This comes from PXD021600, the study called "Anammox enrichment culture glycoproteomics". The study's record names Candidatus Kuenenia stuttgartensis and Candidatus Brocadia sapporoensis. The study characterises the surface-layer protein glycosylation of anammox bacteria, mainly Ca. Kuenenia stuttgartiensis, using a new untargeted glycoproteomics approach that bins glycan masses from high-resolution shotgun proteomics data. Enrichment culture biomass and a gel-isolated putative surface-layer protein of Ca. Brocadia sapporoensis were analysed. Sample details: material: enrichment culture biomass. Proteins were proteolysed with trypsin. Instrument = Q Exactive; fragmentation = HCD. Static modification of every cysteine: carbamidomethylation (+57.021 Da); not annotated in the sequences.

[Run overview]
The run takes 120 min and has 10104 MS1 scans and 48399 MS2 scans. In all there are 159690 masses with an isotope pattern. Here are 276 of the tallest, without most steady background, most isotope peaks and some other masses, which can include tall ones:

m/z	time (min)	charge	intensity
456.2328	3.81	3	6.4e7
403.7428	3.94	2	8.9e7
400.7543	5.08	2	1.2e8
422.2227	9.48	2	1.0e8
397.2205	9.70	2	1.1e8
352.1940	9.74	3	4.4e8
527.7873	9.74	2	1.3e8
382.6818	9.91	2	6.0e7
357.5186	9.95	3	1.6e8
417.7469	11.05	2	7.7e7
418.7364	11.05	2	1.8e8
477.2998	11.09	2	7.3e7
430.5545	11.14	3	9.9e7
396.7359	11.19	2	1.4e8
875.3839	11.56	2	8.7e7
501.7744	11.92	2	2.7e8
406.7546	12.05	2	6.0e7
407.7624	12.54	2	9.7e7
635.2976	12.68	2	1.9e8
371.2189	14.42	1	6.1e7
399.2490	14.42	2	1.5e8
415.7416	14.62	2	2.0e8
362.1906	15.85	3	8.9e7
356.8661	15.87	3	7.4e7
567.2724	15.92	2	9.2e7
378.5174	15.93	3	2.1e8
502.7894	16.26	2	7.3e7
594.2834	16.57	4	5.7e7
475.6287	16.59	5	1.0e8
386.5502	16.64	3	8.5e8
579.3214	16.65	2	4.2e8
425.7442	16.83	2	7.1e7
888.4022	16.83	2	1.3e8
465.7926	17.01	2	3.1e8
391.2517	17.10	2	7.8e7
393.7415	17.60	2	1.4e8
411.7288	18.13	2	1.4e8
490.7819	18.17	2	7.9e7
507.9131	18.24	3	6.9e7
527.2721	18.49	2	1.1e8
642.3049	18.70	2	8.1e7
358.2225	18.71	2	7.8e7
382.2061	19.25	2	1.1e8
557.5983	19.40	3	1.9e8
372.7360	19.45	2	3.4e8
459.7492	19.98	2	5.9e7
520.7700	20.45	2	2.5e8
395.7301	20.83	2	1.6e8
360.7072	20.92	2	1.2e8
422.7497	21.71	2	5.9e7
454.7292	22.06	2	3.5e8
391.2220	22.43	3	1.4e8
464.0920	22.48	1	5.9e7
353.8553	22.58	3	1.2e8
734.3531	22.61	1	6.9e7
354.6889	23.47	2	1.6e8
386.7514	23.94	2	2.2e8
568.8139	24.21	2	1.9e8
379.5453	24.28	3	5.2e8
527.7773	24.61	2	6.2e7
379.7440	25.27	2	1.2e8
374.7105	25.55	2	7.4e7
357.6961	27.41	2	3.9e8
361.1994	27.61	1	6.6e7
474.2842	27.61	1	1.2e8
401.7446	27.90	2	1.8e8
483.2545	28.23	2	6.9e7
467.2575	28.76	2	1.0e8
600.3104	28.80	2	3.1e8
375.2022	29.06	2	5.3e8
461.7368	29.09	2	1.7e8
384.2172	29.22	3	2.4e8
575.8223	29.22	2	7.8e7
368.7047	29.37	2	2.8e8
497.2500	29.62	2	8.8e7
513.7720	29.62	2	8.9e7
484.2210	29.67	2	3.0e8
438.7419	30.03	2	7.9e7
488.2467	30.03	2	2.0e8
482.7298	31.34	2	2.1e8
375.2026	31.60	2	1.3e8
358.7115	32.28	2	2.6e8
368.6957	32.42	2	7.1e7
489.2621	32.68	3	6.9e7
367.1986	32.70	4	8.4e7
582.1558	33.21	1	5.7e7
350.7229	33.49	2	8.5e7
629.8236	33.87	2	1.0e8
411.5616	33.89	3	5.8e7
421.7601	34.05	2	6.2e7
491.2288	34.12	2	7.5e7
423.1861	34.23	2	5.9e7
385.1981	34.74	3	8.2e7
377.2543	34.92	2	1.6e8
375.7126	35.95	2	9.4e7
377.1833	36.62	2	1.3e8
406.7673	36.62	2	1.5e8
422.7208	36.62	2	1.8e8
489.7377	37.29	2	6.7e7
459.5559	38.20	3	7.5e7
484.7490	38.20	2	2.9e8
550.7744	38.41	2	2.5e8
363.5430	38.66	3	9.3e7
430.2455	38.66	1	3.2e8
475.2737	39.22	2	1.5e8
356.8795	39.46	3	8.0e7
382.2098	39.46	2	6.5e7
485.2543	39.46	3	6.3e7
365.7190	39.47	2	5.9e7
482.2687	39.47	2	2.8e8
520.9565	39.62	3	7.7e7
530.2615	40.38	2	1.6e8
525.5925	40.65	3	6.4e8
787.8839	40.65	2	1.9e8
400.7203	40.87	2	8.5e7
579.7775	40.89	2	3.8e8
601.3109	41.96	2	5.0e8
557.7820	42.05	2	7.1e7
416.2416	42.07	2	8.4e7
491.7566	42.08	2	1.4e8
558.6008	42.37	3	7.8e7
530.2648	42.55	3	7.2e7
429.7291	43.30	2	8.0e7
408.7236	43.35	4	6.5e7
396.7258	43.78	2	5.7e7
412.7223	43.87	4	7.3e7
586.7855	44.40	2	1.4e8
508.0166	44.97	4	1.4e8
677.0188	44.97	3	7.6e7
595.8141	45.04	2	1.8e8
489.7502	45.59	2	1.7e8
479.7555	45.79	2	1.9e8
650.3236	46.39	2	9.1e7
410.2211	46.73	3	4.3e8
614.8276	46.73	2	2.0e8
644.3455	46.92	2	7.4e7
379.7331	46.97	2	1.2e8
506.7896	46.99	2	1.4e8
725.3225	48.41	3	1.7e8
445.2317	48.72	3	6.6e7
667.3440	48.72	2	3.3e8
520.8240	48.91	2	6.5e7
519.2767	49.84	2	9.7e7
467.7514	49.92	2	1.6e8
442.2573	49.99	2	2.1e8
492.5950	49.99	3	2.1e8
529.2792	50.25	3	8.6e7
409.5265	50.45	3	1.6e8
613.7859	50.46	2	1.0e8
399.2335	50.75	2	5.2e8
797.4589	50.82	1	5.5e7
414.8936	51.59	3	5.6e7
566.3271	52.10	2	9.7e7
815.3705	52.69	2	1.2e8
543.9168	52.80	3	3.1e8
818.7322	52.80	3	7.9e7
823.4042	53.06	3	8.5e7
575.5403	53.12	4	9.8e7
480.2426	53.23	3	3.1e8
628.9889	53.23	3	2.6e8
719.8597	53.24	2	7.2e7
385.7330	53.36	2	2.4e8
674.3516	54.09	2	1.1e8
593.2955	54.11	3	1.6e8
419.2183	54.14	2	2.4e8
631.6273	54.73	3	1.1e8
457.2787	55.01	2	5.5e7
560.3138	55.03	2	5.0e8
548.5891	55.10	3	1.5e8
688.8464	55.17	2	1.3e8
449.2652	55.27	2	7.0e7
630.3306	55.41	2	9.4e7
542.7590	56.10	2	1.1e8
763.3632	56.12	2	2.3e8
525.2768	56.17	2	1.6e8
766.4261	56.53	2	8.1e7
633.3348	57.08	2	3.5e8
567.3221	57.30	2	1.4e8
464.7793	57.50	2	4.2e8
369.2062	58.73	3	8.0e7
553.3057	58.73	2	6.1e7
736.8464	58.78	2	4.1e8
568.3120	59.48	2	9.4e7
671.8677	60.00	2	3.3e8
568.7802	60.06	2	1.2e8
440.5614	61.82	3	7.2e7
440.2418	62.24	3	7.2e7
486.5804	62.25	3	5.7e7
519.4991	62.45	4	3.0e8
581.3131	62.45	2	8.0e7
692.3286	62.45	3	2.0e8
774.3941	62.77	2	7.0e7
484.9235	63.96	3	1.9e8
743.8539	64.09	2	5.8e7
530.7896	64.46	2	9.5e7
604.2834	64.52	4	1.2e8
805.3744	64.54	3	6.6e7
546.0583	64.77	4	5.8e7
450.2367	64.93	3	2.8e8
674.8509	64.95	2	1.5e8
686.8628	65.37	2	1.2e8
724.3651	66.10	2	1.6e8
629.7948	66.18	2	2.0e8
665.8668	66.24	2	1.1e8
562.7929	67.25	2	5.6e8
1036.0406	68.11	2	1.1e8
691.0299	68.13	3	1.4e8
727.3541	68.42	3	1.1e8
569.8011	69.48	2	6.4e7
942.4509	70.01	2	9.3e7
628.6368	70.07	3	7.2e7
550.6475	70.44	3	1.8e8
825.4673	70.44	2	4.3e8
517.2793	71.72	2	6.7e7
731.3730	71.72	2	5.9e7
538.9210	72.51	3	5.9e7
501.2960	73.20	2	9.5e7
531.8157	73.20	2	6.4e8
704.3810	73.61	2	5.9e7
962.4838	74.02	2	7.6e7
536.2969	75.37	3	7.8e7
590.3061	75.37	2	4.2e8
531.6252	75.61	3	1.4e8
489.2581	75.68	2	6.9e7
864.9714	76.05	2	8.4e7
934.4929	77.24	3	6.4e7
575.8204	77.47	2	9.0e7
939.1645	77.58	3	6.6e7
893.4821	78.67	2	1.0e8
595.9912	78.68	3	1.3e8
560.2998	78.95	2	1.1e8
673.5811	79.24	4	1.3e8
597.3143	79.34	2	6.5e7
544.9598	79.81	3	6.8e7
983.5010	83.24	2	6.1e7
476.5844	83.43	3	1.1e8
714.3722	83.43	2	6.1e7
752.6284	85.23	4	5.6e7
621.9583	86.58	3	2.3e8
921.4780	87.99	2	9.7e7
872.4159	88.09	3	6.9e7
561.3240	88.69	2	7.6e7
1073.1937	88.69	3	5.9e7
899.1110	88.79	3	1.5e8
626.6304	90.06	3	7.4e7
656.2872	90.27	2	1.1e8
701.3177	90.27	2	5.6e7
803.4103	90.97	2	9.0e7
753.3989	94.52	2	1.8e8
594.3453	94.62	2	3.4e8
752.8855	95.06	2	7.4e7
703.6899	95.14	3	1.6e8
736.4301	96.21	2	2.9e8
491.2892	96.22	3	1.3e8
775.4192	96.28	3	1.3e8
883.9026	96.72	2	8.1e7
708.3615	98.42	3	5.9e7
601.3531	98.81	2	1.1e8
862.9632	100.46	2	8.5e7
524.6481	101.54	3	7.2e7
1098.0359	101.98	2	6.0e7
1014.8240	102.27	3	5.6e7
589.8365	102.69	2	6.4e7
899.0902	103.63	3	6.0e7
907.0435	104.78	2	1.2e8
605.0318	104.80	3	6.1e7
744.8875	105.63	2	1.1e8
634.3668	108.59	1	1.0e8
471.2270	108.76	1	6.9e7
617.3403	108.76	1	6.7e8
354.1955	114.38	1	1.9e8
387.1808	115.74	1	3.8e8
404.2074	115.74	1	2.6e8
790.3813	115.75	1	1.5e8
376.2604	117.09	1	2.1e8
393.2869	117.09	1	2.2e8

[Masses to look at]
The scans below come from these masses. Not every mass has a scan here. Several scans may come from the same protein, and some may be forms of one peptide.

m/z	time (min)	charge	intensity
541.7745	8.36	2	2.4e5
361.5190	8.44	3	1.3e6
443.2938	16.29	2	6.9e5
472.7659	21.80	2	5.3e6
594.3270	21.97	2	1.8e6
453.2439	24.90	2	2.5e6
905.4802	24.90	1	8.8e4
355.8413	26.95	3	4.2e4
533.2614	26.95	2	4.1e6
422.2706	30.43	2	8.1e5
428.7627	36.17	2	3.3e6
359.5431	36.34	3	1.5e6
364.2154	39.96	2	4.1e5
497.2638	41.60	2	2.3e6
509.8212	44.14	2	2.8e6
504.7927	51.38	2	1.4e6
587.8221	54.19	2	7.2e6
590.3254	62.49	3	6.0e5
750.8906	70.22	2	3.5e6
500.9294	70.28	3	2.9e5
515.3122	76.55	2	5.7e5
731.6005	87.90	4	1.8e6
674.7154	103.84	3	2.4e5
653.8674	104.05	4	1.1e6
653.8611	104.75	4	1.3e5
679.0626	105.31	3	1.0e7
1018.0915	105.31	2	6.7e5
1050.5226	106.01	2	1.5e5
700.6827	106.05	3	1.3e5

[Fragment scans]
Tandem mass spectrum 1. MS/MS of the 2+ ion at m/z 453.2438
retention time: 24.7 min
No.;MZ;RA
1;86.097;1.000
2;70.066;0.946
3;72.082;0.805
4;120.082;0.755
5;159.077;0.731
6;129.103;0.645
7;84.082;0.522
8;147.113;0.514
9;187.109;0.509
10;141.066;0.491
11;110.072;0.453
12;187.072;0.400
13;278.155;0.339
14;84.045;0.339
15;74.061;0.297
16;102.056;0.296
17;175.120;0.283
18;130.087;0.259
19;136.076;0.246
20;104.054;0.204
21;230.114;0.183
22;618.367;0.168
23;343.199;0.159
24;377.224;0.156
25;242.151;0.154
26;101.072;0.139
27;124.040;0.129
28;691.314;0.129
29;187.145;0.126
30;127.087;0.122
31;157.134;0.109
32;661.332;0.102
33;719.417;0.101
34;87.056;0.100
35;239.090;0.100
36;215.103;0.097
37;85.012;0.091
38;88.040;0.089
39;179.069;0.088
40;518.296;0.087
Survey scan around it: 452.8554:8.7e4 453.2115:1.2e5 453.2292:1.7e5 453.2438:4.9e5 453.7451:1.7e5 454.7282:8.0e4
Rank 1: GETGALVMK - near certain, 99%
From: Exported protein (KsCSTR_17870, Q1Q2A1, Kuenenia stuttgartiensis)
What each peak is: imm(V) at 72.082, imm(T) at 74.061, imm(E-H2O) at 84.045, imm(K-NH3) at 84.082, imm(L/I) at 86.097, imm(E) at 102.056, imm(M) at 104.054, y1-H2O at 129.103, y1-NH3 at 130.087, y1 at 147.113, a2 at 159.077, b2 at 187.072, TGA internal at 230.114, GAL internal at 242.151, y2 at 278.155, TGAL internal at 343.199, y3 at 377.224, y6 at 618.367, y7 at 719.417

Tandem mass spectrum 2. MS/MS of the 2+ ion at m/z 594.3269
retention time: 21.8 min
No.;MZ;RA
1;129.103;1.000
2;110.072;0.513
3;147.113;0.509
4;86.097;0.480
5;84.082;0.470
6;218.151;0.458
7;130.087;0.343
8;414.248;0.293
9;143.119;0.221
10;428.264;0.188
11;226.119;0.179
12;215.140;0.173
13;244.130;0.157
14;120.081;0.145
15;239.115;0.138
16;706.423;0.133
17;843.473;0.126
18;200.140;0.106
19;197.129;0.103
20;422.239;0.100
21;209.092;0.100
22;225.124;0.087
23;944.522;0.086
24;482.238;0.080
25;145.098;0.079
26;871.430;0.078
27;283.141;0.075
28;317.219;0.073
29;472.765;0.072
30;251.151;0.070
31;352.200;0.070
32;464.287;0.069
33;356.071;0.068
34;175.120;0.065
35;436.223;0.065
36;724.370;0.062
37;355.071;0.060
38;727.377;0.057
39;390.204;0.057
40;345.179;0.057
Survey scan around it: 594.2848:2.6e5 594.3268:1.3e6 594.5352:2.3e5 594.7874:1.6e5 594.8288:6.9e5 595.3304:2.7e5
Rank 1: DKTHIEFVAK - near certain, 99%
From: Putative undeca heme containing cytochrome c protein (torC, Q1Q0V4, Kuenenia stuttgartiensis)
What each peak is: imm(K-NH3) at 84.082, imm(L/I) at 86.097, imm(H) at 110.072, imm(F) at 120.081, y1-H2O at 129.103, y1-NH3 at 130.087, y1 at 147.113, y2-H2O at 200.140, y2 at 218.151, b2-H2O at 226.119, TH internal at 239.115, b2 at 244.130, HI internal at 251.151, y3 at 317.219, b3 at 345.179, THI internal at 352.200, IEF internal at 390.204, y7 2+ at 422.239, b7 2+ at 436.223, y4 at 464.287, y8 2+ at 472.765, b4 at 482.238, y6 at 706.423, b6 at 724.370, y7 at 843.473, b7 at 871.430, y8 at 944.522

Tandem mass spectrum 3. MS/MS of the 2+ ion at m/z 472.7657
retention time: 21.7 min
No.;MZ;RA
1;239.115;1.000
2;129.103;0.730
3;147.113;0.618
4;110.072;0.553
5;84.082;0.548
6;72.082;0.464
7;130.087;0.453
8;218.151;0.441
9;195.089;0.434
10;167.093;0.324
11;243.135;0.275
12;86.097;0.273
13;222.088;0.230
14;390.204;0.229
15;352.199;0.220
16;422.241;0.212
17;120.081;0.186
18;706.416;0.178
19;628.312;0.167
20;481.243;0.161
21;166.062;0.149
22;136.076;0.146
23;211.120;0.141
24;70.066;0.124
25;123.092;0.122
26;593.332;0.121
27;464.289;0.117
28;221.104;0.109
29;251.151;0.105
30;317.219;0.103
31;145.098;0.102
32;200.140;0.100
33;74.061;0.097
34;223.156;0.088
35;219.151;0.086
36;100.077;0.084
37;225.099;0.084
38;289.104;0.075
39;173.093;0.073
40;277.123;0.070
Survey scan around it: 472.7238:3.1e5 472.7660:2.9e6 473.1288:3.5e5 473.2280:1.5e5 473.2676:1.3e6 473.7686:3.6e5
Against scan 2, the neutral mass is about 243.12 Da lighter. Shared peaks include that scan's y1, y2, y3, y4, y6 and y7 2+. Shifted by that mass: scan 2's b4 to 239.115 (b2 here), b6 to 481.243 (b4 here), b7 to 628.312 (b5 here).
Rank 1: THIEFVAK - near certain, 99%
From: Putative undeca heme containing cytochrome c protein (torC, Q1Q0V4, Kuenenia stuttgartiensis)
What each peak is: imm(V) at 72.082, a1 at 74.061, imm(K-NH3) at 84.082, imm(L/I) at 86.097, imm(H) at 110.072, imm(F) at 120.081, y1-H2O at 129.103, y1-NH3 at 130.087, y1 at 147.113, y2-H2O at 200.140, a2 at 211.120, y2 at 218.151, b2-H2O at 221.104, HI-CO internal at 223.156, b2 at 239.115, IE internal at 243.135, HI internal at 251.151, y3 at 317.219, b3 at 352.199, IEF internal at 390.204, y7 2+ at 422.241, y4 at 464.289, b4 at 481.243, y5 at 593.332, b5 at 628.312, y6 at 706.416

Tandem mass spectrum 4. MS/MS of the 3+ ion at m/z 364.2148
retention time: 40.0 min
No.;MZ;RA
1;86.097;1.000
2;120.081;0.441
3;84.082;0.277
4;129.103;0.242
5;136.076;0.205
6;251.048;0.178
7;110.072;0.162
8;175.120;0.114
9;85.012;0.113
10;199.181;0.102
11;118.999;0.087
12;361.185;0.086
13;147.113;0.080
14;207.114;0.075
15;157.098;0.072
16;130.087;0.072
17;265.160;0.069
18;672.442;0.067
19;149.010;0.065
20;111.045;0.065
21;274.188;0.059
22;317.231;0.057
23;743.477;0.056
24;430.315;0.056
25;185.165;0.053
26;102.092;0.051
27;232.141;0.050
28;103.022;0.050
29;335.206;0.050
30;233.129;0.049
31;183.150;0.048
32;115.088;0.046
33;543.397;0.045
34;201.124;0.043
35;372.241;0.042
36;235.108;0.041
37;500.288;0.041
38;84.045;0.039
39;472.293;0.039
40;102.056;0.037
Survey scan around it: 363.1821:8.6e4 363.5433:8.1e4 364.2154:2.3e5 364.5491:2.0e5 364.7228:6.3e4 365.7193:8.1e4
Rank 1: SPYAELIK(+14.02)R - likely, 75%
From: Exported protein (KsCSTR_17870, Q1Q2A1, Kuenenia stuttgartiensis), if the peptide is right
What each peak is: imm(E-H2O) at 84.045, imm(L/I) at 86.097, imm(E) at 102.056, imm(Y) at 136.076, a2 at 157.098, y1 at 175.120, y2 at 317.231, y8 3+ at 335.206, y6 2+ at 372.241, y3 at 430.315, y4 at 543.397, y5 at 672.442, y6 at 743.477

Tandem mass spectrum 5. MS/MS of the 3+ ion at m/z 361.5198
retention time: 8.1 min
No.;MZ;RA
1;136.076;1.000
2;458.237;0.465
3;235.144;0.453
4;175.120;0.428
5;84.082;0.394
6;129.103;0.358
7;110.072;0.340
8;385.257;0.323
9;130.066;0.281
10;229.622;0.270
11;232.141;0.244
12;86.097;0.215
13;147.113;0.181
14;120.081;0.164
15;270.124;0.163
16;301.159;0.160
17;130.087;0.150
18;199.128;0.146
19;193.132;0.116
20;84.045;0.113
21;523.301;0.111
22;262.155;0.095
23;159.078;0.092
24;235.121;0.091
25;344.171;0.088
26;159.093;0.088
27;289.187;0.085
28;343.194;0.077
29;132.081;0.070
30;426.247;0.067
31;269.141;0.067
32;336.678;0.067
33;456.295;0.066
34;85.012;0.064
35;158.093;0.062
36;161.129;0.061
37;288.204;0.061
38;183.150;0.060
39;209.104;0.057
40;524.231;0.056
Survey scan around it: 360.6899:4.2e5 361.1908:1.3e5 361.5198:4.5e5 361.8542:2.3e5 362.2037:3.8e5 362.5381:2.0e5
Rank 1: QWTGSPHAAK - very likely, 90%
From: Putative undeca heme containing cytochrome c protein (torC, Q1Q0V4, Kuenenia stuttgartiensis)
What each peak is: imm(Q-NH3) at 84.045, imm(K-NH3) at 84.082, imm(H) at 110.072, y1-H2O at 129.103, y1-NH3 at 130.087, y1 at 147.113, imm(W) at 159.093, y5 2+ at 262.155, y3 at 289.187, y4 at 426.247, y5 at 523.301

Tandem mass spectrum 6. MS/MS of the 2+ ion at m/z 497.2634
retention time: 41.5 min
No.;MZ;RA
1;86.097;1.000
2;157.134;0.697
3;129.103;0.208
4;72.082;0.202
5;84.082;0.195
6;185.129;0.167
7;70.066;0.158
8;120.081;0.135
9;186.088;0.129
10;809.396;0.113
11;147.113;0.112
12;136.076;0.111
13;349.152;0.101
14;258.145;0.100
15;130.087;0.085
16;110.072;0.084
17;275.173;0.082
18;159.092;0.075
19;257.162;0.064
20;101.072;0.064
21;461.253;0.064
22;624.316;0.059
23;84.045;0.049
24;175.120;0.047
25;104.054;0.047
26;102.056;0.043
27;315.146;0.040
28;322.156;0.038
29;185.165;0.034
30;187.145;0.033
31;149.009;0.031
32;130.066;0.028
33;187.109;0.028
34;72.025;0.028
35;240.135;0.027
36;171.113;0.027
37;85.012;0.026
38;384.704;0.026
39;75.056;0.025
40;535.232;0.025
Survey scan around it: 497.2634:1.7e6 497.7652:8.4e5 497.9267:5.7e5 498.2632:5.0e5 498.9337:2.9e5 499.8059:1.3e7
Rank 1: ALGQYWQK - near certain, 99%
From: Exported protein (KsCSTR_17870, Q1Q2A1, Kuenenia stuttgartiensis)
What each peak is: imm(Q-NH3) at 84.045, imm(K-NH3) at 84.082, imm(L/I) at 86.097, imm(Q) at 101.072, y1-H2O at 129.103, y1-NH3 at 130.087, imm(Y) at 136.076, y1 at 147.113, a2 at 157.134, imm(W) at 159.092, LG internal at 171.113, b2 at 185.129, GQ internal at 186.088, y2-H2O at 257.162, y2-NH3 at 258.145, y2 at 275.173, WQ internal at 315.146, GQY internal at 349.152, y3 at 461.253, GQYW internal at 535.232, y4 at 624.316, y6 at 809.396

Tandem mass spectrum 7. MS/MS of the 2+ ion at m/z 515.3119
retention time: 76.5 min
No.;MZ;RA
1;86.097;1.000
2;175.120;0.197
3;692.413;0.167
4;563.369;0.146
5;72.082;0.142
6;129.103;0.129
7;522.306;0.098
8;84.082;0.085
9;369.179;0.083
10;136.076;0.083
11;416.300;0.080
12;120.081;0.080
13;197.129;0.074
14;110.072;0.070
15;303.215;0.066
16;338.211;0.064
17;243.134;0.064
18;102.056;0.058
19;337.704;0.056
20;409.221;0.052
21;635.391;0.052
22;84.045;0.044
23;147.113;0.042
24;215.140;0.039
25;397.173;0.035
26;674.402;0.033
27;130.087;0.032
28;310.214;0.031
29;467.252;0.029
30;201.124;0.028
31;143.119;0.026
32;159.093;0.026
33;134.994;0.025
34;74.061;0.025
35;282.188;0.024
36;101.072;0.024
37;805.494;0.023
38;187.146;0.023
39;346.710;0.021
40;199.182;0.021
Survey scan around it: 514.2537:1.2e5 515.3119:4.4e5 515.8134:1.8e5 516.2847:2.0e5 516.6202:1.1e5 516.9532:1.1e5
Rank 1: (-17.03)-QLIEFIKR - near certain, 99%
From: Putative undeca heme containing cytochrome c protein (torC, Q1Q0V4, Kuenenia stuttgartiensis)
What each peak is: a1 at 84.045, imm(K-NH3) at 84.082, imm(L/I) at 86.097, imm(Q) at 101.072, imm(E) at 102.056, imm(F) at 120.081, y1 at 175.120, a2 at 197.129, IE-CO internal at 215.140, IE internal at 243.134, y4 2+ at 282.188, y2 at 303.215, a3 at 310.214, y5-H2O 2+ at 337.704, b3 at 338.211, y5 2+ at 346.710, y3 at 416.300, b4 at 467.252, y4 at 563.369, y5-H2O at 674.402, y5 at 692.413, y6 at 805.494

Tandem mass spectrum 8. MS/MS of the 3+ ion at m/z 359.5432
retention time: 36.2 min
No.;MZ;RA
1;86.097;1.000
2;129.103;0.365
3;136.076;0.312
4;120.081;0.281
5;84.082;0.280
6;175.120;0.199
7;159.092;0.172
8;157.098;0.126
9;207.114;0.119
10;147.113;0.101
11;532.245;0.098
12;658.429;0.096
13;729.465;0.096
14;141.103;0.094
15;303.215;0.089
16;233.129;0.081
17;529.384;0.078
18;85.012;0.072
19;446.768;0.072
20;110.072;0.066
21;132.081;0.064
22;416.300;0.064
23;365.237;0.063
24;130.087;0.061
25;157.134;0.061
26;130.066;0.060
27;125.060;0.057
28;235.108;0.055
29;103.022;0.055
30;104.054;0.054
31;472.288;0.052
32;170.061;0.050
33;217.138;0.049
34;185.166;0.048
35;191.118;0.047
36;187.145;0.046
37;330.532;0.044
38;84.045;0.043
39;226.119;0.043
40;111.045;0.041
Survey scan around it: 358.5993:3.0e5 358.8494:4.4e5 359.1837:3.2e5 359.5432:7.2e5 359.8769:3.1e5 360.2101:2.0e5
Rank 1: SPYAELIKR - near certain, 99%
From: Exported protein (KsCSTR_17870, Q1Q2A1, Kuenenia stuttgartiensis)
What each peak is: imm(E-H2O) at 84.045, imm(K-NH3) at 84.082, imm(L/I) at 86.097, imm(Y) at 136.076, a2 at 157.098, y1 at 175.120, YA-CO internal at 207.114, YA internal at 235.108, y2 at 303.215, y8 3+ at 330.532, y6 2+ at 365.237, y3 at 416.300, y7 2+ at 446.768, y4 at 529.384, y5 at 658.429, y6 at 729.465

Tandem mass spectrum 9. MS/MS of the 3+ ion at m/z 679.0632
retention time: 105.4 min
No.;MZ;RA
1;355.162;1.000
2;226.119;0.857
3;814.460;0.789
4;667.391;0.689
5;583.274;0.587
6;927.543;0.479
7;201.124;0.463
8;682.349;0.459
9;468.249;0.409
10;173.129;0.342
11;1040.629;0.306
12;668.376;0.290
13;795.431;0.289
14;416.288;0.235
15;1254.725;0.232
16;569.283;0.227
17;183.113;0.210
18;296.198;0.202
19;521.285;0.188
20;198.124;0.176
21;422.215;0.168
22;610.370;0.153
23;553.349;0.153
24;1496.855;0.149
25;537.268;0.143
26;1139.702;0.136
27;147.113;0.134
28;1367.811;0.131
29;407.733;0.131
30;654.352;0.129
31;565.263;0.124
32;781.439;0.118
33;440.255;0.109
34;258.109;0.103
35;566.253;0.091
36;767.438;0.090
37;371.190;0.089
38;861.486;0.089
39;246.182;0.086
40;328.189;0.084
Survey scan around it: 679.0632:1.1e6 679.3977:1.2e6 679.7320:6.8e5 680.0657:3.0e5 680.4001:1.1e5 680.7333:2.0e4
Rank 1: ISIPQEIDVLLFGGHGLVK - near certain, 99%
From: Putative undeca heme containing cytochrome c protein (torC, Q1Q0V4, Kuenenia stuttgartiensis)
What each peak is: y1 at 147.113, a2 at 173.129, b2-H2O at 183.113, PQ-CO internal at 198.124, b2 at 201.124, PQ internal at 226.119, y2 at 246.182, QE internal at 258.109, b3-H2O at 296.198, IDV internal at 328.189, PQE internal at 355.162, y8 2+ at 407.733, y4 at 416.288, IPQE internal at 468.249, y5 at 553.349, PQEID internal at 583.274, y6 at 610.370, y7 at 667.391, y8 at 814.460, y16 2+ at 861.486, y9 at 927.543, y10 at 1040.629, y11 at 1139.702, y12 at 1254.725, y13 at 1367.811, y14 at 1496.855

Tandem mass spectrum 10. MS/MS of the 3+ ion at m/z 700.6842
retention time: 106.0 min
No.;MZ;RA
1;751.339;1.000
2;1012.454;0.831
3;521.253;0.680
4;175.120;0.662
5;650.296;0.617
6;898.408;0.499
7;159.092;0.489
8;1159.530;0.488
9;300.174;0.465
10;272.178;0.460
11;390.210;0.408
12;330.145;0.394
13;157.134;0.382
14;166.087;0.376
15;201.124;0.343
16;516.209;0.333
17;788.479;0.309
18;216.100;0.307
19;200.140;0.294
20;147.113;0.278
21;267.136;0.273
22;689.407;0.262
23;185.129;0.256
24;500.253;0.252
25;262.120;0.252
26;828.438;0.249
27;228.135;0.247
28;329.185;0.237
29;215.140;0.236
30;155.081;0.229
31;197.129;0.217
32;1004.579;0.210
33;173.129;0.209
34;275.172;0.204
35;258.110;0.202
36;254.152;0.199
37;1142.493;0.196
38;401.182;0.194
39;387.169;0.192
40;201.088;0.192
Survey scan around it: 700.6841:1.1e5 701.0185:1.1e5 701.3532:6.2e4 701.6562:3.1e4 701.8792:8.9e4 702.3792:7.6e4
Rank 1: LWAELTNIFNFTEMSQR - near certain, 99%
From: Exported protein (KsCSTR_17870, Q1Q2A1, Kuenenia stuttgartiensis)
What each peak is: imm(W) at 159.092, y1 at 175.120, LT-H2O internal at 197.129, NI-CO internal at 200.140, AE internal at 201.088, LT internal at 215.140, TN internal at 216.100, NI internal at 228.135, FN internal at 262.120, a2 at 272.178, b2 at 300.174, LTN internal at 329.185, WAE internal at 387.169, y3 at 390.210, b4 at 500.253, y4 at 521.253, y5 at 650.296, y6 at 751.339, b7 at 828.438, y7 at 898.408, y8 at 1012.454, y9-NH3 at 1142.493, y9 at 1159.530

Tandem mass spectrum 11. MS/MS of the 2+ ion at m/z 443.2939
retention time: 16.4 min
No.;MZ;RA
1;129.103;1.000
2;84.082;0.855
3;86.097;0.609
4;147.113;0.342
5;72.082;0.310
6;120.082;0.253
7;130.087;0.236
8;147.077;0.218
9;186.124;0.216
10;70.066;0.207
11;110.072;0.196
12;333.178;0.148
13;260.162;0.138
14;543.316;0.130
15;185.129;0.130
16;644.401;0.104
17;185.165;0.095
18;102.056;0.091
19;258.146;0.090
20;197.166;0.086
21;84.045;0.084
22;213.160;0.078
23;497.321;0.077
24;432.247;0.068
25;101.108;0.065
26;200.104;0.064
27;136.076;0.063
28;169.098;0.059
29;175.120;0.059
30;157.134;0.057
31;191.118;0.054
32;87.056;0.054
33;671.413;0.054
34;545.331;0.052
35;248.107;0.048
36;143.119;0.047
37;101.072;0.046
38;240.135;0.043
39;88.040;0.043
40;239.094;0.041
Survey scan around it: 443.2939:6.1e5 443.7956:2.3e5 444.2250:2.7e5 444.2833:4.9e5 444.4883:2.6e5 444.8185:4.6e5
Rank 1: KIVLVGEK - near certain, 99%
From: Exported protein (KsCSTR_17870, Q1Q2A1, Kuenenia stuttgartiensis)
What each peak is: imm(V) at 72.082, imm(E-H2O) at 84.045, imm(K-NH3) at 84.082, imm(L/I) at 86.097, a1 at 101.108, imm(E) at 102.056, y1-H2O at 129.103, y1-NH3 at 130.087, y1 at 147.113, y2-H2O at 258.146, y3 at 333.178, y4 at 432.247, y5 at 545.331, y6 at 644.401

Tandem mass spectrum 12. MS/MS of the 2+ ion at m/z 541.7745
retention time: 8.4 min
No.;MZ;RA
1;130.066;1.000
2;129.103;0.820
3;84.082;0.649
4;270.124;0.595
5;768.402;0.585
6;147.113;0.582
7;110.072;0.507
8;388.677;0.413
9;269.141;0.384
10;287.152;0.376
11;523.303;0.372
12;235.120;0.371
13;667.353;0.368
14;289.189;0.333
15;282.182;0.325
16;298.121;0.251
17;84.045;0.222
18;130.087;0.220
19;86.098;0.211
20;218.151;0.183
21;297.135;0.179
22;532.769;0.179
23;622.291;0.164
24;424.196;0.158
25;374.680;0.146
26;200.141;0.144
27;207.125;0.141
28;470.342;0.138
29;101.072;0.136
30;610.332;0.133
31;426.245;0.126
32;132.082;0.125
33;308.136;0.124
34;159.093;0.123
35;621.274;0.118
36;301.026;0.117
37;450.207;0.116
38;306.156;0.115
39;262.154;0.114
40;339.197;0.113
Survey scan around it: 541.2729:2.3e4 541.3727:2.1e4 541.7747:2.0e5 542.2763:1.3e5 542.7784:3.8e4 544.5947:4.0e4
The same neutral mass as scan 5, in a different charge state and at about the same time. The peaks in common include that scan's y1, y3, y4, y5 and y5 2+.
Rank 1: QWTGSPHAAK - near certain, 99%
From: Putative undeca heme containing cytochrome c protein (torC, Q1Q0V4, Kuenenia stuttgartiensis)
What each peak is: imm(Q-NH3) at 84.045, imm(K-NH3) at 84.082, a1 at 101.072, imm(H) at 110.072, y1-H2O at 129.103, y1-NH3 at 130.087, y1 at 147.113, imm(W) at 159.093, y2-H2O at 200.141, PH-CO internal at 207.125, y2 at 218.151, PH internal at 235.120, y5 2+ at 262.154, a2 at 287.152, y3 at 289.189, b2-H2O at 297.135, b2-NH3 at 298.121, PHA internal at 306.156, b7-H2O 2+ at 388.677, b8-H2O 2+ at 424.196, y4 at 426.245, y5 at 523.303, parent-H2O 2+ at 532.769, y6 at 610.332, y7 at 667.353, y8 at 768.402

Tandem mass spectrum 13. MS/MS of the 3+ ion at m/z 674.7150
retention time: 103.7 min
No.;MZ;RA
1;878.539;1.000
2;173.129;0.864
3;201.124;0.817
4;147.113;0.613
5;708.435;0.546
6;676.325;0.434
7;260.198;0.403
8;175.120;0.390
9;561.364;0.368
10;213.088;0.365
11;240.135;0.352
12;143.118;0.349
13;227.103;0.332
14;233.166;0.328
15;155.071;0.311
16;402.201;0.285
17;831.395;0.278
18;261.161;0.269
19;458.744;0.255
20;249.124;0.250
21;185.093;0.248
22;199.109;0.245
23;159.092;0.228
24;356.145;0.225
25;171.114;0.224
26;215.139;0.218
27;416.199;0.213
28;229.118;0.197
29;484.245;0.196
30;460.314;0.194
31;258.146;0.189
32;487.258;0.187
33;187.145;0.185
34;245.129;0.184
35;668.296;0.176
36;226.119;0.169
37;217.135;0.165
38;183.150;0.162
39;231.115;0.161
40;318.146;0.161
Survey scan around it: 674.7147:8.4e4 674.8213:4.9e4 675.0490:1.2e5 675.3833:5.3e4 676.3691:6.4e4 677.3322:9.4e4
Rank 1: ISPEEKAEFIGLFTSILK - very likely, 90%
From: Exported protein (KsCSTR_17870, Q1Q2A1, Kuenenia stuttgartiensis)
What each peak is: y1 at 147.113, a2 at 173.129, y3 2+ at 187.145, b2 at 201.124, y2 at 260.198, PEE internal at 356.145, y4 at 460.314, PEEK internal at 484.245, y5 at 561.364, y6 at 708.435, y8 at 878.539

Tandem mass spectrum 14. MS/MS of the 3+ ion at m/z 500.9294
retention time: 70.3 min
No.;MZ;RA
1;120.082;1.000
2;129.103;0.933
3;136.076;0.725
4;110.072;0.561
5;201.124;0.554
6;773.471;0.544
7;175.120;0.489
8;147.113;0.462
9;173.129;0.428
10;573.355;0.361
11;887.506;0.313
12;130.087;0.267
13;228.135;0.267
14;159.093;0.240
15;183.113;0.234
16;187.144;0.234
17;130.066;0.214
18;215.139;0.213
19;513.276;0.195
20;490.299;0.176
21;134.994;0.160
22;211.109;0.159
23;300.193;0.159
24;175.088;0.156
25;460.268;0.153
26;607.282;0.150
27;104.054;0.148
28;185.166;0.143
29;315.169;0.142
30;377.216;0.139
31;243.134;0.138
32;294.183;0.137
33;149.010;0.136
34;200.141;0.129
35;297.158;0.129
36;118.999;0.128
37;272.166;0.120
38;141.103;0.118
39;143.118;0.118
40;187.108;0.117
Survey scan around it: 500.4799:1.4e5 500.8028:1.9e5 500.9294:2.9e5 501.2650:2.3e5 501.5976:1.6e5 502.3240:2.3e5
Rank 1: TVAFGGTYDVITTR - very likely, 90%
From: Putative undeca heme containing cytochrome c protein (torC, Q1Q0V4, Kuenenia stuttgartiensis)
What each peak is: imm(F) at 120.082, imm(Y) at 136.076, a2 at 173.129, y1 at 175.120, b2-H2O at 183.113, b2 at 201.124, b3 at 272.166, y3 at 377.216, y4 at 490.299, y9 2+ at 513.276

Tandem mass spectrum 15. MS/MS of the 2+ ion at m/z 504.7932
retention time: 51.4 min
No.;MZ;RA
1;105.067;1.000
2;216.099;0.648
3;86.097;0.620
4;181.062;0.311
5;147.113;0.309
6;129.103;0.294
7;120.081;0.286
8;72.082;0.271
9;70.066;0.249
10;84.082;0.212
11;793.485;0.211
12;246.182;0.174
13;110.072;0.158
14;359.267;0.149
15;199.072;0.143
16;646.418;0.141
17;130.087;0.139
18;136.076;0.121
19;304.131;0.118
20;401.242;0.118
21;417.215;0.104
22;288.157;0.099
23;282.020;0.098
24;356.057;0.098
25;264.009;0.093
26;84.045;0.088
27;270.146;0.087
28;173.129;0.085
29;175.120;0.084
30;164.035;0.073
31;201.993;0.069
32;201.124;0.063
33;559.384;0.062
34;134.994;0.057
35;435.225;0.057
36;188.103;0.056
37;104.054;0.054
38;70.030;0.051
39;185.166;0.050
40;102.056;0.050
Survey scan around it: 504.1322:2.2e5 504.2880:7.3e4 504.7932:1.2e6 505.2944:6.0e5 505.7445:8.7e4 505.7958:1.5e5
Rank 1: SQFSSILVK - near certain, 99%
From: Exported protein (KsCSTR_17870, Q1Q2A1, Kuenenia stuttgartiensis)
What each peak is: imm(V) at 72.082, imm(Q-NH3) at 84.045, imm(K-NH3) at 84.082, imm(L/I) at 86.097, imm(F) at 120.081, y1-H2O at 129.103, y1-NH3 at 130.087, y1 at 147.113, SI-CO internal at 173.129, a2 at 188.103, b2-NH3 at 199.072, SI internal at 201.124, b2 at 216.099, y2 at 246.182, SSI-H2O internal at 270.146, SSI internal at 288.157, y3 at 359.267, SSIL internal at 401.242, FSSI internal at 435.225, y5 at 559.384, y6 at 646.418, y7 at 793.485

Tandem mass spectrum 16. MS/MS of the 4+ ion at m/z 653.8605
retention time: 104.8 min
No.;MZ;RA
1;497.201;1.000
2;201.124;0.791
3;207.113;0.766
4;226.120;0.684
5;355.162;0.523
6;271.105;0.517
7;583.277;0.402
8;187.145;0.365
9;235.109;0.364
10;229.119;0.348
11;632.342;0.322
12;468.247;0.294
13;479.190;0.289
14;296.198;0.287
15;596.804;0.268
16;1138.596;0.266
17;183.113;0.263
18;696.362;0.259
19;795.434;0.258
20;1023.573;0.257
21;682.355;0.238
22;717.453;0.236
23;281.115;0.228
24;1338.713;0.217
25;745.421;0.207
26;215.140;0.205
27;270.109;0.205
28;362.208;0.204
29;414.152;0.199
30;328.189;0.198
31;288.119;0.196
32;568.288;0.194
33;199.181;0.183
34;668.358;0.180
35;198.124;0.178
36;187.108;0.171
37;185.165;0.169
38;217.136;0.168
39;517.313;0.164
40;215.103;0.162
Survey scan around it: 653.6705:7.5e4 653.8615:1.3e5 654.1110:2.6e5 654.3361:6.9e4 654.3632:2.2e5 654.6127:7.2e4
Rank 1: ISIPQEIDVLLFGGHGLVKVPEN(+0.98)H - toss-up, 55%
From: Putative undeca heme containing cytochrome c protein (torC, Q1Q0V4, Kuenenia stuttgartiensis), if the peptide is right
What each peak is: b2-H2O at 183.113, b2 at 201.124, y2 at 271.105, b3-H2O at 296.198, IDV internal at 328.189, PQE internal at 355.162, IPQE internal at 468.247, y4-H2O at 479.190, y4 at 497.201, PQEID internal at 583.277, b6 at 668.358, y13 2+ at 696.362

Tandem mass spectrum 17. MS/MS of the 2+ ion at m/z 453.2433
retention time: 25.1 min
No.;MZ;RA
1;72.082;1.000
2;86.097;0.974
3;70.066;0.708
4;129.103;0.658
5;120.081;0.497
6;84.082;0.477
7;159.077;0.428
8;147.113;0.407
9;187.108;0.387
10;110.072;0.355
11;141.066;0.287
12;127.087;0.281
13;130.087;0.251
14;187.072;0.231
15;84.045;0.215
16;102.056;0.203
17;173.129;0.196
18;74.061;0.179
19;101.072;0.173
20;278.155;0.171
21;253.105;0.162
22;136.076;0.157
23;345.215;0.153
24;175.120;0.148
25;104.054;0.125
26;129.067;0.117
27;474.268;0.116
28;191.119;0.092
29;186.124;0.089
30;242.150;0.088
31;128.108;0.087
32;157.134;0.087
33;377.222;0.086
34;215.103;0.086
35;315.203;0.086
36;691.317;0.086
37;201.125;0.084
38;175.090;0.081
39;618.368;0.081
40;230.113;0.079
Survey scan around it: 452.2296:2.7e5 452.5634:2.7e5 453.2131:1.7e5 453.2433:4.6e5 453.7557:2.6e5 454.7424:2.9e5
The same precursor as scan 1 and at about the same time. The peaks in common include that scan's b2, y1, y2, y3 and y6.
Rank 1: GETGALVMK - near certain, 99%
From: Exported protein (KsCSTR_17870, Q1Q2A1, Kuenenia stuttgartiensis)
What each peak is: imm(V) at 72.082, imm(T) at 74.061, imm(E-H2O) at 84.045, imm(K-NH3) at 84.082, imm(L/I) at 86.097, imm(E) at 102.056, imm(M) at 104.054, y1-H2O at 129.103, y1-NH3 at 130.087, y1 at 147.113, a2 at 159.077, b2 at 187.072, TGA internal at 230.113, GAL internal at 242.150, y2 at 278.155, y3 at 377.222, y6 at 618.368

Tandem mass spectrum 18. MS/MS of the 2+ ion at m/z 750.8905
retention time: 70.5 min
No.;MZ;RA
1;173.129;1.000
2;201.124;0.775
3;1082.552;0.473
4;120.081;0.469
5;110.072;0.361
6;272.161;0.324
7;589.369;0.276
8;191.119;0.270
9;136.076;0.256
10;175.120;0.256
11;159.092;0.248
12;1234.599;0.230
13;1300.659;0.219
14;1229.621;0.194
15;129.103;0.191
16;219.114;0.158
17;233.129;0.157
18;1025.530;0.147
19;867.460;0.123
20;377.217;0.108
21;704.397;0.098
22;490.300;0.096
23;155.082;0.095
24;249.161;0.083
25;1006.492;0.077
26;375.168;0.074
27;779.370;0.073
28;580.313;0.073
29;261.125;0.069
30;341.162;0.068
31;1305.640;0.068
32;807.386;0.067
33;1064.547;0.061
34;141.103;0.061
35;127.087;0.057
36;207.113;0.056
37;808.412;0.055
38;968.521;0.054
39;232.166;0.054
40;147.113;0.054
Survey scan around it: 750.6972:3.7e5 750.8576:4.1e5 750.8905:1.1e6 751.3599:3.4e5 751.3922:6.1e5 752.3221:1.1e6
Same neutral mass as scan 14, at another charge and at about the same time. Shared peaks include that scan's b2, b3, y1, y3 and y4.
Rank 1: TVAFGGTYDVITTR - near certain, 99%
From: Putative undeca heme containing cytochrome c protein (torC, Q1Q0V4, Kuenenia stuttgartiensis)
What each peak is: imm(F) at 120.081, imm(Y) at 136.076, a2 at 173.129, y1 at 175.120, AF-CO internal at 191.119, b2 at 201.124, AF internal at 219.114, b3 at 272.161, y3 at 377.217, y4 at 490.300, y5 at 589.369, y6 at 704.397, b8-H2O at 779.370, y7 at 867.460, y9 at 1025.530, y10-H2O at 1064.547, y10 at 1082.552, y11 at 1229.621, y12 at 1300.659

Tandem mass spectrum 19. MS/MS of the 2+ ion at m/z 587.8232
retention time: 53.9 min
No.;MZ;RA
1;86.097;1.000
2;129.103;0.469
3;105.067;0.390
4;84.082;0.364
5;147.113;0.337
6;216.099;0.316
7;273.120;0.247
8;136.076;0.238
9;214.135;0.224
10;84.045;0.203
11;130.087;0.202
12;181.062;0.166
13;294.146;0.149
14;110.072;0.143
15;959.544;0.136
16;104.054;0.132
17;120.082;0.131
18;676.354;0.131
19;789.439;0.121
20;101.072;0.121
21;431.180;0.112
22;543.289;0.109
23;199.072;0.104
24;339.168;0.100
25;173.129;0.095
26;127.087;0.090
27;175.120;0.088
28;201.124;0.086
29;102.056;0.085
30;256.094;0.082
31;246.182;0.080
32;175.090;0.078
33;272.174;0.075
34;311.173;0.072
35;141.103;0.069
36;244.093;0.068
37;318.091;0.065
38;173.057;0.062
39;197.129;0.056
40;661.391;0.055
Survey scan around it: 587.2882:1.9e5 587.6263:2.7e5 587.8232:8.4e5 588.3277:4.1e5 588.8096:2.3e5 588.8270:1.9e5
Rank 1: SQGLISDDLVK - near certain, 99%
From: Putative undeca heme containing cytochrome c protein (torC, Q1Q0V4, Kuenenia stuttgartiensis)
What each peak is: imm(Q-NH3) at 84.045, imm(K-NH3) at 84.082, imm(L/I) at 86.097, imm(Q) at 101.072, y1-H2O at 129.103, y1-NH3 at 130.087, y1 at 147.113, IS-CO internal at 173.129, b2-NH3 at 199.072, IS internal at 201.124, b2 at 216.099, y2 at 246.182, b3-NH3 at 256.094, b3 at 273.120, ISDD internal at 431.180, y6 at 676.354, y7 at 789.439, y9 at 959.544

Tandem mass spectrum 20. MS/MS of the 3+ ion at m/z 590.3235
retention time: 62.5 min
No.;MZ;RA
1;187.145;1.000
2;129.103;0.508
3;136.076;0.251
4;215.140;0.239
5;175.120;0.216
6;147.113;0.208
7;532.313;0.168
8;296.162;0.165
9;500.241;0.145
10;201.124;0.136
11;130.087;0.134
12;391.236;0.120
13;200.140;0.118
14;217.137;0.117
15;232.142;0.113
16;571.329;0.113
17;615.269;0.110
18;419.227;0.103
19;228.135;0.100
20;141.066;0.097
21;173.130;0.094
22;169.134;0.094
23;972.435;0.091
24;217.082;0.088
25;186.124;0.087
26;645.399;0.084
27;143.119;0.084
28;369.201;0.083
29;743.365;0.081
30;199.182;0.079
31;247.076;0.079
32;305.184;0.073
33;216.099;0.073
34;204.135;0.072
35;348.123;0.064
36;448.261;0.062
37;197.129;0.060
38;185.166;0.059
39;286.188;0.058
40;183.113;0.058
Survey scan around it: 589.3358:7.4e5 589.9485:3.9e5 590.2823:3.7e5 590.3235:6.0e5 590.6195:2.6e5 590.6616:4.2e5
Rank 1: GKYATIQTNFILNTGK - very likely, 90%
From: Exported protein (KsCSTR_17870, Q1Q2A1, Kuenenia stuttgartiensis)
What each peak is: y1-H2O at 129.103, y1-NH3 at 130.087, imm(Y) at 136.076, y1 at 147.113, b2 at 186.124, y2 at 204.135, y3 at 305.184, y4 at 419.227, y5 at 532.313, y6 at 645.399

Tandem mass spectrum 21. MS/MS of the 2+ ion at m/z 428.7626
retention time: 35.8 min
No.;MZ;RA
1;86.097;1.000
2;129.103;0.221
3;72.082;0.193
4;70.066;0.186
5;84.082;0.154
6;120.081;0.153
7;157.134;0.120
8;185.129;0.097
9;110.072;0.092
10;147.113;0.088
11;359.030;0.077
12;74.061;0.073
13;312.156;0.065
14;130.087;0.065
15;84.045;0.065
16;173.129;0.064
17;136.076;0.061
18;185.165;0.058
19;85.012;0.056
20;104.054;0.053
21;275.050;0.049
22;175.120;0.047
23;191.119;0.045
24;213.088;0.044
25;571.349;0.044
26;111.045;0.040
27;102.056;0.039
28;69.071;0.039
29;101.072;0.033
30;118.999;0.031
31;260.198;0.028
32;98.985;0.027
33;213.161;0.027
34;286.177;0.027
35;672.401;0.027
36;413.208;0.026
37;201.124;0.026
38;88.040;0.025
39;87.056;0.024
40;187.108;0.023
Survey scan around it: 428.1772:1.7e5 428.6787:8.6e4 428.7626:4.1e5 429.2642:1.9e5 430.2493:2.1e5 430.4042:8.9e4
Rank 1: IATPDVIK - near certain, 98%
From: Putative undeca heme containing cytochrome c protein (torC, Q1Q0V4, Kuenenia stuttgartiensis)
What each peak is: imm(P) at 70.066, imm(V) at 72.082, imm(T) at 74.061, imm(K-NH3) at 84.082, imm(L/I) at 86.097, imm(D) at 88.040, y1-H2O at 129.103, y1-NH3 at 130.087, y1 at 147.113, a2 at 157.134, b2 at 185.129, VI-CO internal at 185.165, PD internal at 213.088, VI internal at 213.161, y2 at 260.198, b3 at 286.177, PDV internal at 312.156, TPDV internal at 413.208, y5 at 571.349, y6 at 672.401

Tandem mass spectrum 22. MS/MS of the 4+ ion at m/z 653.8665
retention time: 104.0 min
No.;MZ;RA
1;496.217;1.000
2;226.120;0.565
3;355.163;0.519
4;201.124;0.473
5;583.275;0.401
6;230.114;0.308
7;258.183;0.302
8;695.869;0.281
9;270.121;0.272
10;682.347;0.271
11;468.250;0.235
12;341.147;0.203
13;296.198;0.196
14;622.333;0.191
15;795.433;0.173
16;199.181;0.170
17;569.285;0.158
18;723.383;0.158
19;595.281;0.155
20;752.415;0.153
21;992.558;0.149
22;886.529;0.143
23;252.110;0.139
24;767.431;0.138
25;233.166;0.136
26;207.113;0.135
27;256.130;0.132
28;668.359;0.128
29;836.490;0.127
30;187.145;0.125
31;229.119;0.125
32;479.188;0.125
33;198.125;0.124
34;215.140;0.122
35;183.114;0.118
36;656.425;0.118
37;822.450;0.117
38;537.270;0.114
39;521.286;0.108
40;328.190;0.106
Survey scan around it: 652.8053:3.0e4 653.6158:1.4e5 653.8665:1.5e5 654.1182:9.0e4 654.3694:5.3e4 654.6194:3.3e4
Rank 1: ISIPQEIDVLLFGGHGLVKVPENH as its M+1 isotope - very likely, 90%
From: Putative undeca heme containing cytochrome c protein (torC, Q1Q0V4, Kuenenia stuttgartiensis)
What each peak is: b2-H2O at 183.114, PQ-CO internal at 198.125, b2 at 201.124, PQ internal at 226.120, ID internal at 229.119, y2-H2O at 252.110, y2 at 270.121, b3-H2O at 296.198, IDV internal at 328.190, PEN internal at 341.147, PQE internal at 355.163, IPQE internal at 468.250, y4-NH3 at 479.188, y4 at 496.217, PQEID internal at 583.275, y5 at 595.281, y12 2+ at 622.333, b6 at 668.359, PQEIDV internal at 682.347, y13 2+ at 695.869, y6 at 723.383, y14 2+ at 752.415, y7 at 822.450, y9 at 992.558

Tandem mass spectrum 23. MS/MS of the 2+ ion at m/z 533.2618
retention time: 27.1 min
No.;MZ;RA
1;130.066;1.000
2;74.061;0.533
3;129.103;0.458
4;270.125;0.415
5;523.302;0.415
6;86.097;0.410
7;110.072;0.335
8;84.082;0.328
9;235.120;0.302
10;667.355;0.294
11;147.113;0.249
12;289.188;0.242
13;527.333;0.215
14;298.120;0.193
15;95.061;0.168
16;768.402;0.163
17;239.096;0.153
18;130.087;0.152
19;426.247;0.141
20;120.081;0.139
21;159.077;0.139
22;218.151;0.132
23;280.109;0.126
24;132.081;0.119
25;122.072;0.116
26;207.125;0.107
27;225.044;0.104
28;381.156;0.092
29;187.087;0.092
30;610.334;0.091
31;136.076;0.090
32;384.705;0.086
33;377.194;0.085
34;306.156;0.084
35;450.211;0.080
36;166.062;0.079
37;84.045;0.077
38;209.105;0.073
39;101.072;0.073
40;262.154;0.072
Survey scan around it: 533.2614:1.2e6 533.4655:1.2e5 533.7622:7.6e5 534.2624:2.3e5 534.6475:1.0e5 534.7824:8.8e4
Compared with scan 12, this peptide measures about 17.03 Da lighter. Shared peaks include scan 12's y2, y3, y4, y5, y5 2+, y6, y7 and y8.
Rank 1: (-17.03)-QWTGSPHAAK - near certain, 99%
From: Putative undeca heme containing cytochrome c protein (torC, Q1Q0V4, Kuenenia stuttgartiensis)
What each peak is: imm(T) at 74.061, a1 at 84.045, imm(K-NH3) at 84.082, imm(Q) at 101.072, imm(H) at 110.072, y1-H2O at 129.103, y1-NH3 at 130.087, y1 at 147.113, y2 at 218.151, y5 2+ at 262.154, a2 at 270.125, b2-H2O at 280.109, y3 at 289.188, b2 at 298.120, PHA internal at 306.156, PHAA internal at 377.194, b3-H2O at 381.156, y8 2+ at 384.705, y4 at 426.247, y5 at 523.302, y6 at 610.334, y7 at 667.355, y8 at 768.402

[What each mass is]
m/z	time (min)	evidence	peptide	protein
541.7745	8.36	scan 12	QWTGSPHAAK	torC
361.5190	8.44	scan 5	QWTGSPHAAK	torC
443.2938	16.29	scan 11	KIVLVGEK	Exported protein (Q1Q2A1)
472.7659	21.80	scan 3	THIEFVAK	torC
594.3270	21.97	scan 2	DKTHIEFVAK	torC
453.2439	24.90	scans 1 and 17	GETGALVMK	Exported protein (Q1Q2A1)
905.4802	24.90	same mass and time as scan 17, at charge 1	GETGALVMK	Exported protein (Q1Q2A1)
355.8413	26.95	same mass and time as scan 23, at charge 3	(-17.03)-QWTGSPHAAK	torC
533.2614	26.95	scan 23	(-17.03)-QWTGSPHAAK	torC
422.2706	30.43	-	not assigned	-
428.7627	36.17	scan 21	IATPDVIK	torC
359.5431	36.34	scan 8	SPYAELIKR	Exported protein (Q1Q2A1)
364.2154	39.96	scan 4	SPYAELIK(+14.02)R (uncertain)	Exported protein (Q1Q2A1), if the peptide is right
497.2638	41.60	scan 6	ALGQYWQK	Exported protein (Q1Q2A1)
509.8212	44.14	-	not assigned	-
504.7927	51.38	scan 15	SQFSSILVK	Exported protein (Q1Q2A1)
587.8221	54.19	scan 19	SQGLISDDLVK	torC
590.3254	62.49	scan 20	GKYATIQTNFILNTGK	Exported protein (Q1Q2A1)
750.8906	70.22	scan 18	TVAFGGTYDVITTR	torC
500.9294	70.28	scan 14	TVAFGGTYDVITTR	torC
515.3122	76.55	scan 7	(-17.03)-QLIEFIKR	torC
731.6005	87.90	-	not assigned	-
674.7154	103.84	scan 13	ISPEEKAEFIGLFTSILK	Exported protein (Q1Q2A1)
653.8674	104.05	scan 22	ISIPQEIDVLLFGGHGLVKVPENH as its M+1 isotope	torC
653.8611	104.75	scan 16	ISIPQEIDVLLFGGHGLVKVPEN(+0.98)H (uncertain)	torC, if the peptide is right
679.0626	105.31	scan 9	ISIPQEIDVLLFGGHGLVK	torC
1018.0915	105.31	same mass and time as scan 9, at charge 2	ISIPQEIDVLLFGGHGLVK	torC
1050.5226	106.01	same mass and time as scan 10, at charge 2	LWAELTNIFNFTEMSQR	Exported protein (Q1Q2A1)
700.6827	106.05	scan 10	LWAELTNIFNFTEMSQR	Exported protein (Q1Q2A1)

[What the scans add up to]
- Scans 1, 6, 8, 10, 11, 13, 15, 17 and 20: 8 peptides of Exported protein (KsCSTR_17870, Q1Q2A1, Kuenenia stuttgartiensis). These scans cover residues 26-34, 61-103, 117-124, 127-142 and 175-192 of its 200 residues. Scan 4 may belong here too.
- Scans 2, 3, 5, 7, 9, 12, 14, 18, 19, 21, 22 and 23: 9 peptides of Putative undeca heme containing cytochrome c protein (torC, Q1Q0V4, Kuenenia stuttgartiensis). These scans cover residues 6-13, 135-144, 202-219, 267-280, 355-365 and 381-404 of its 404 residues. Scan 16 may belong here too.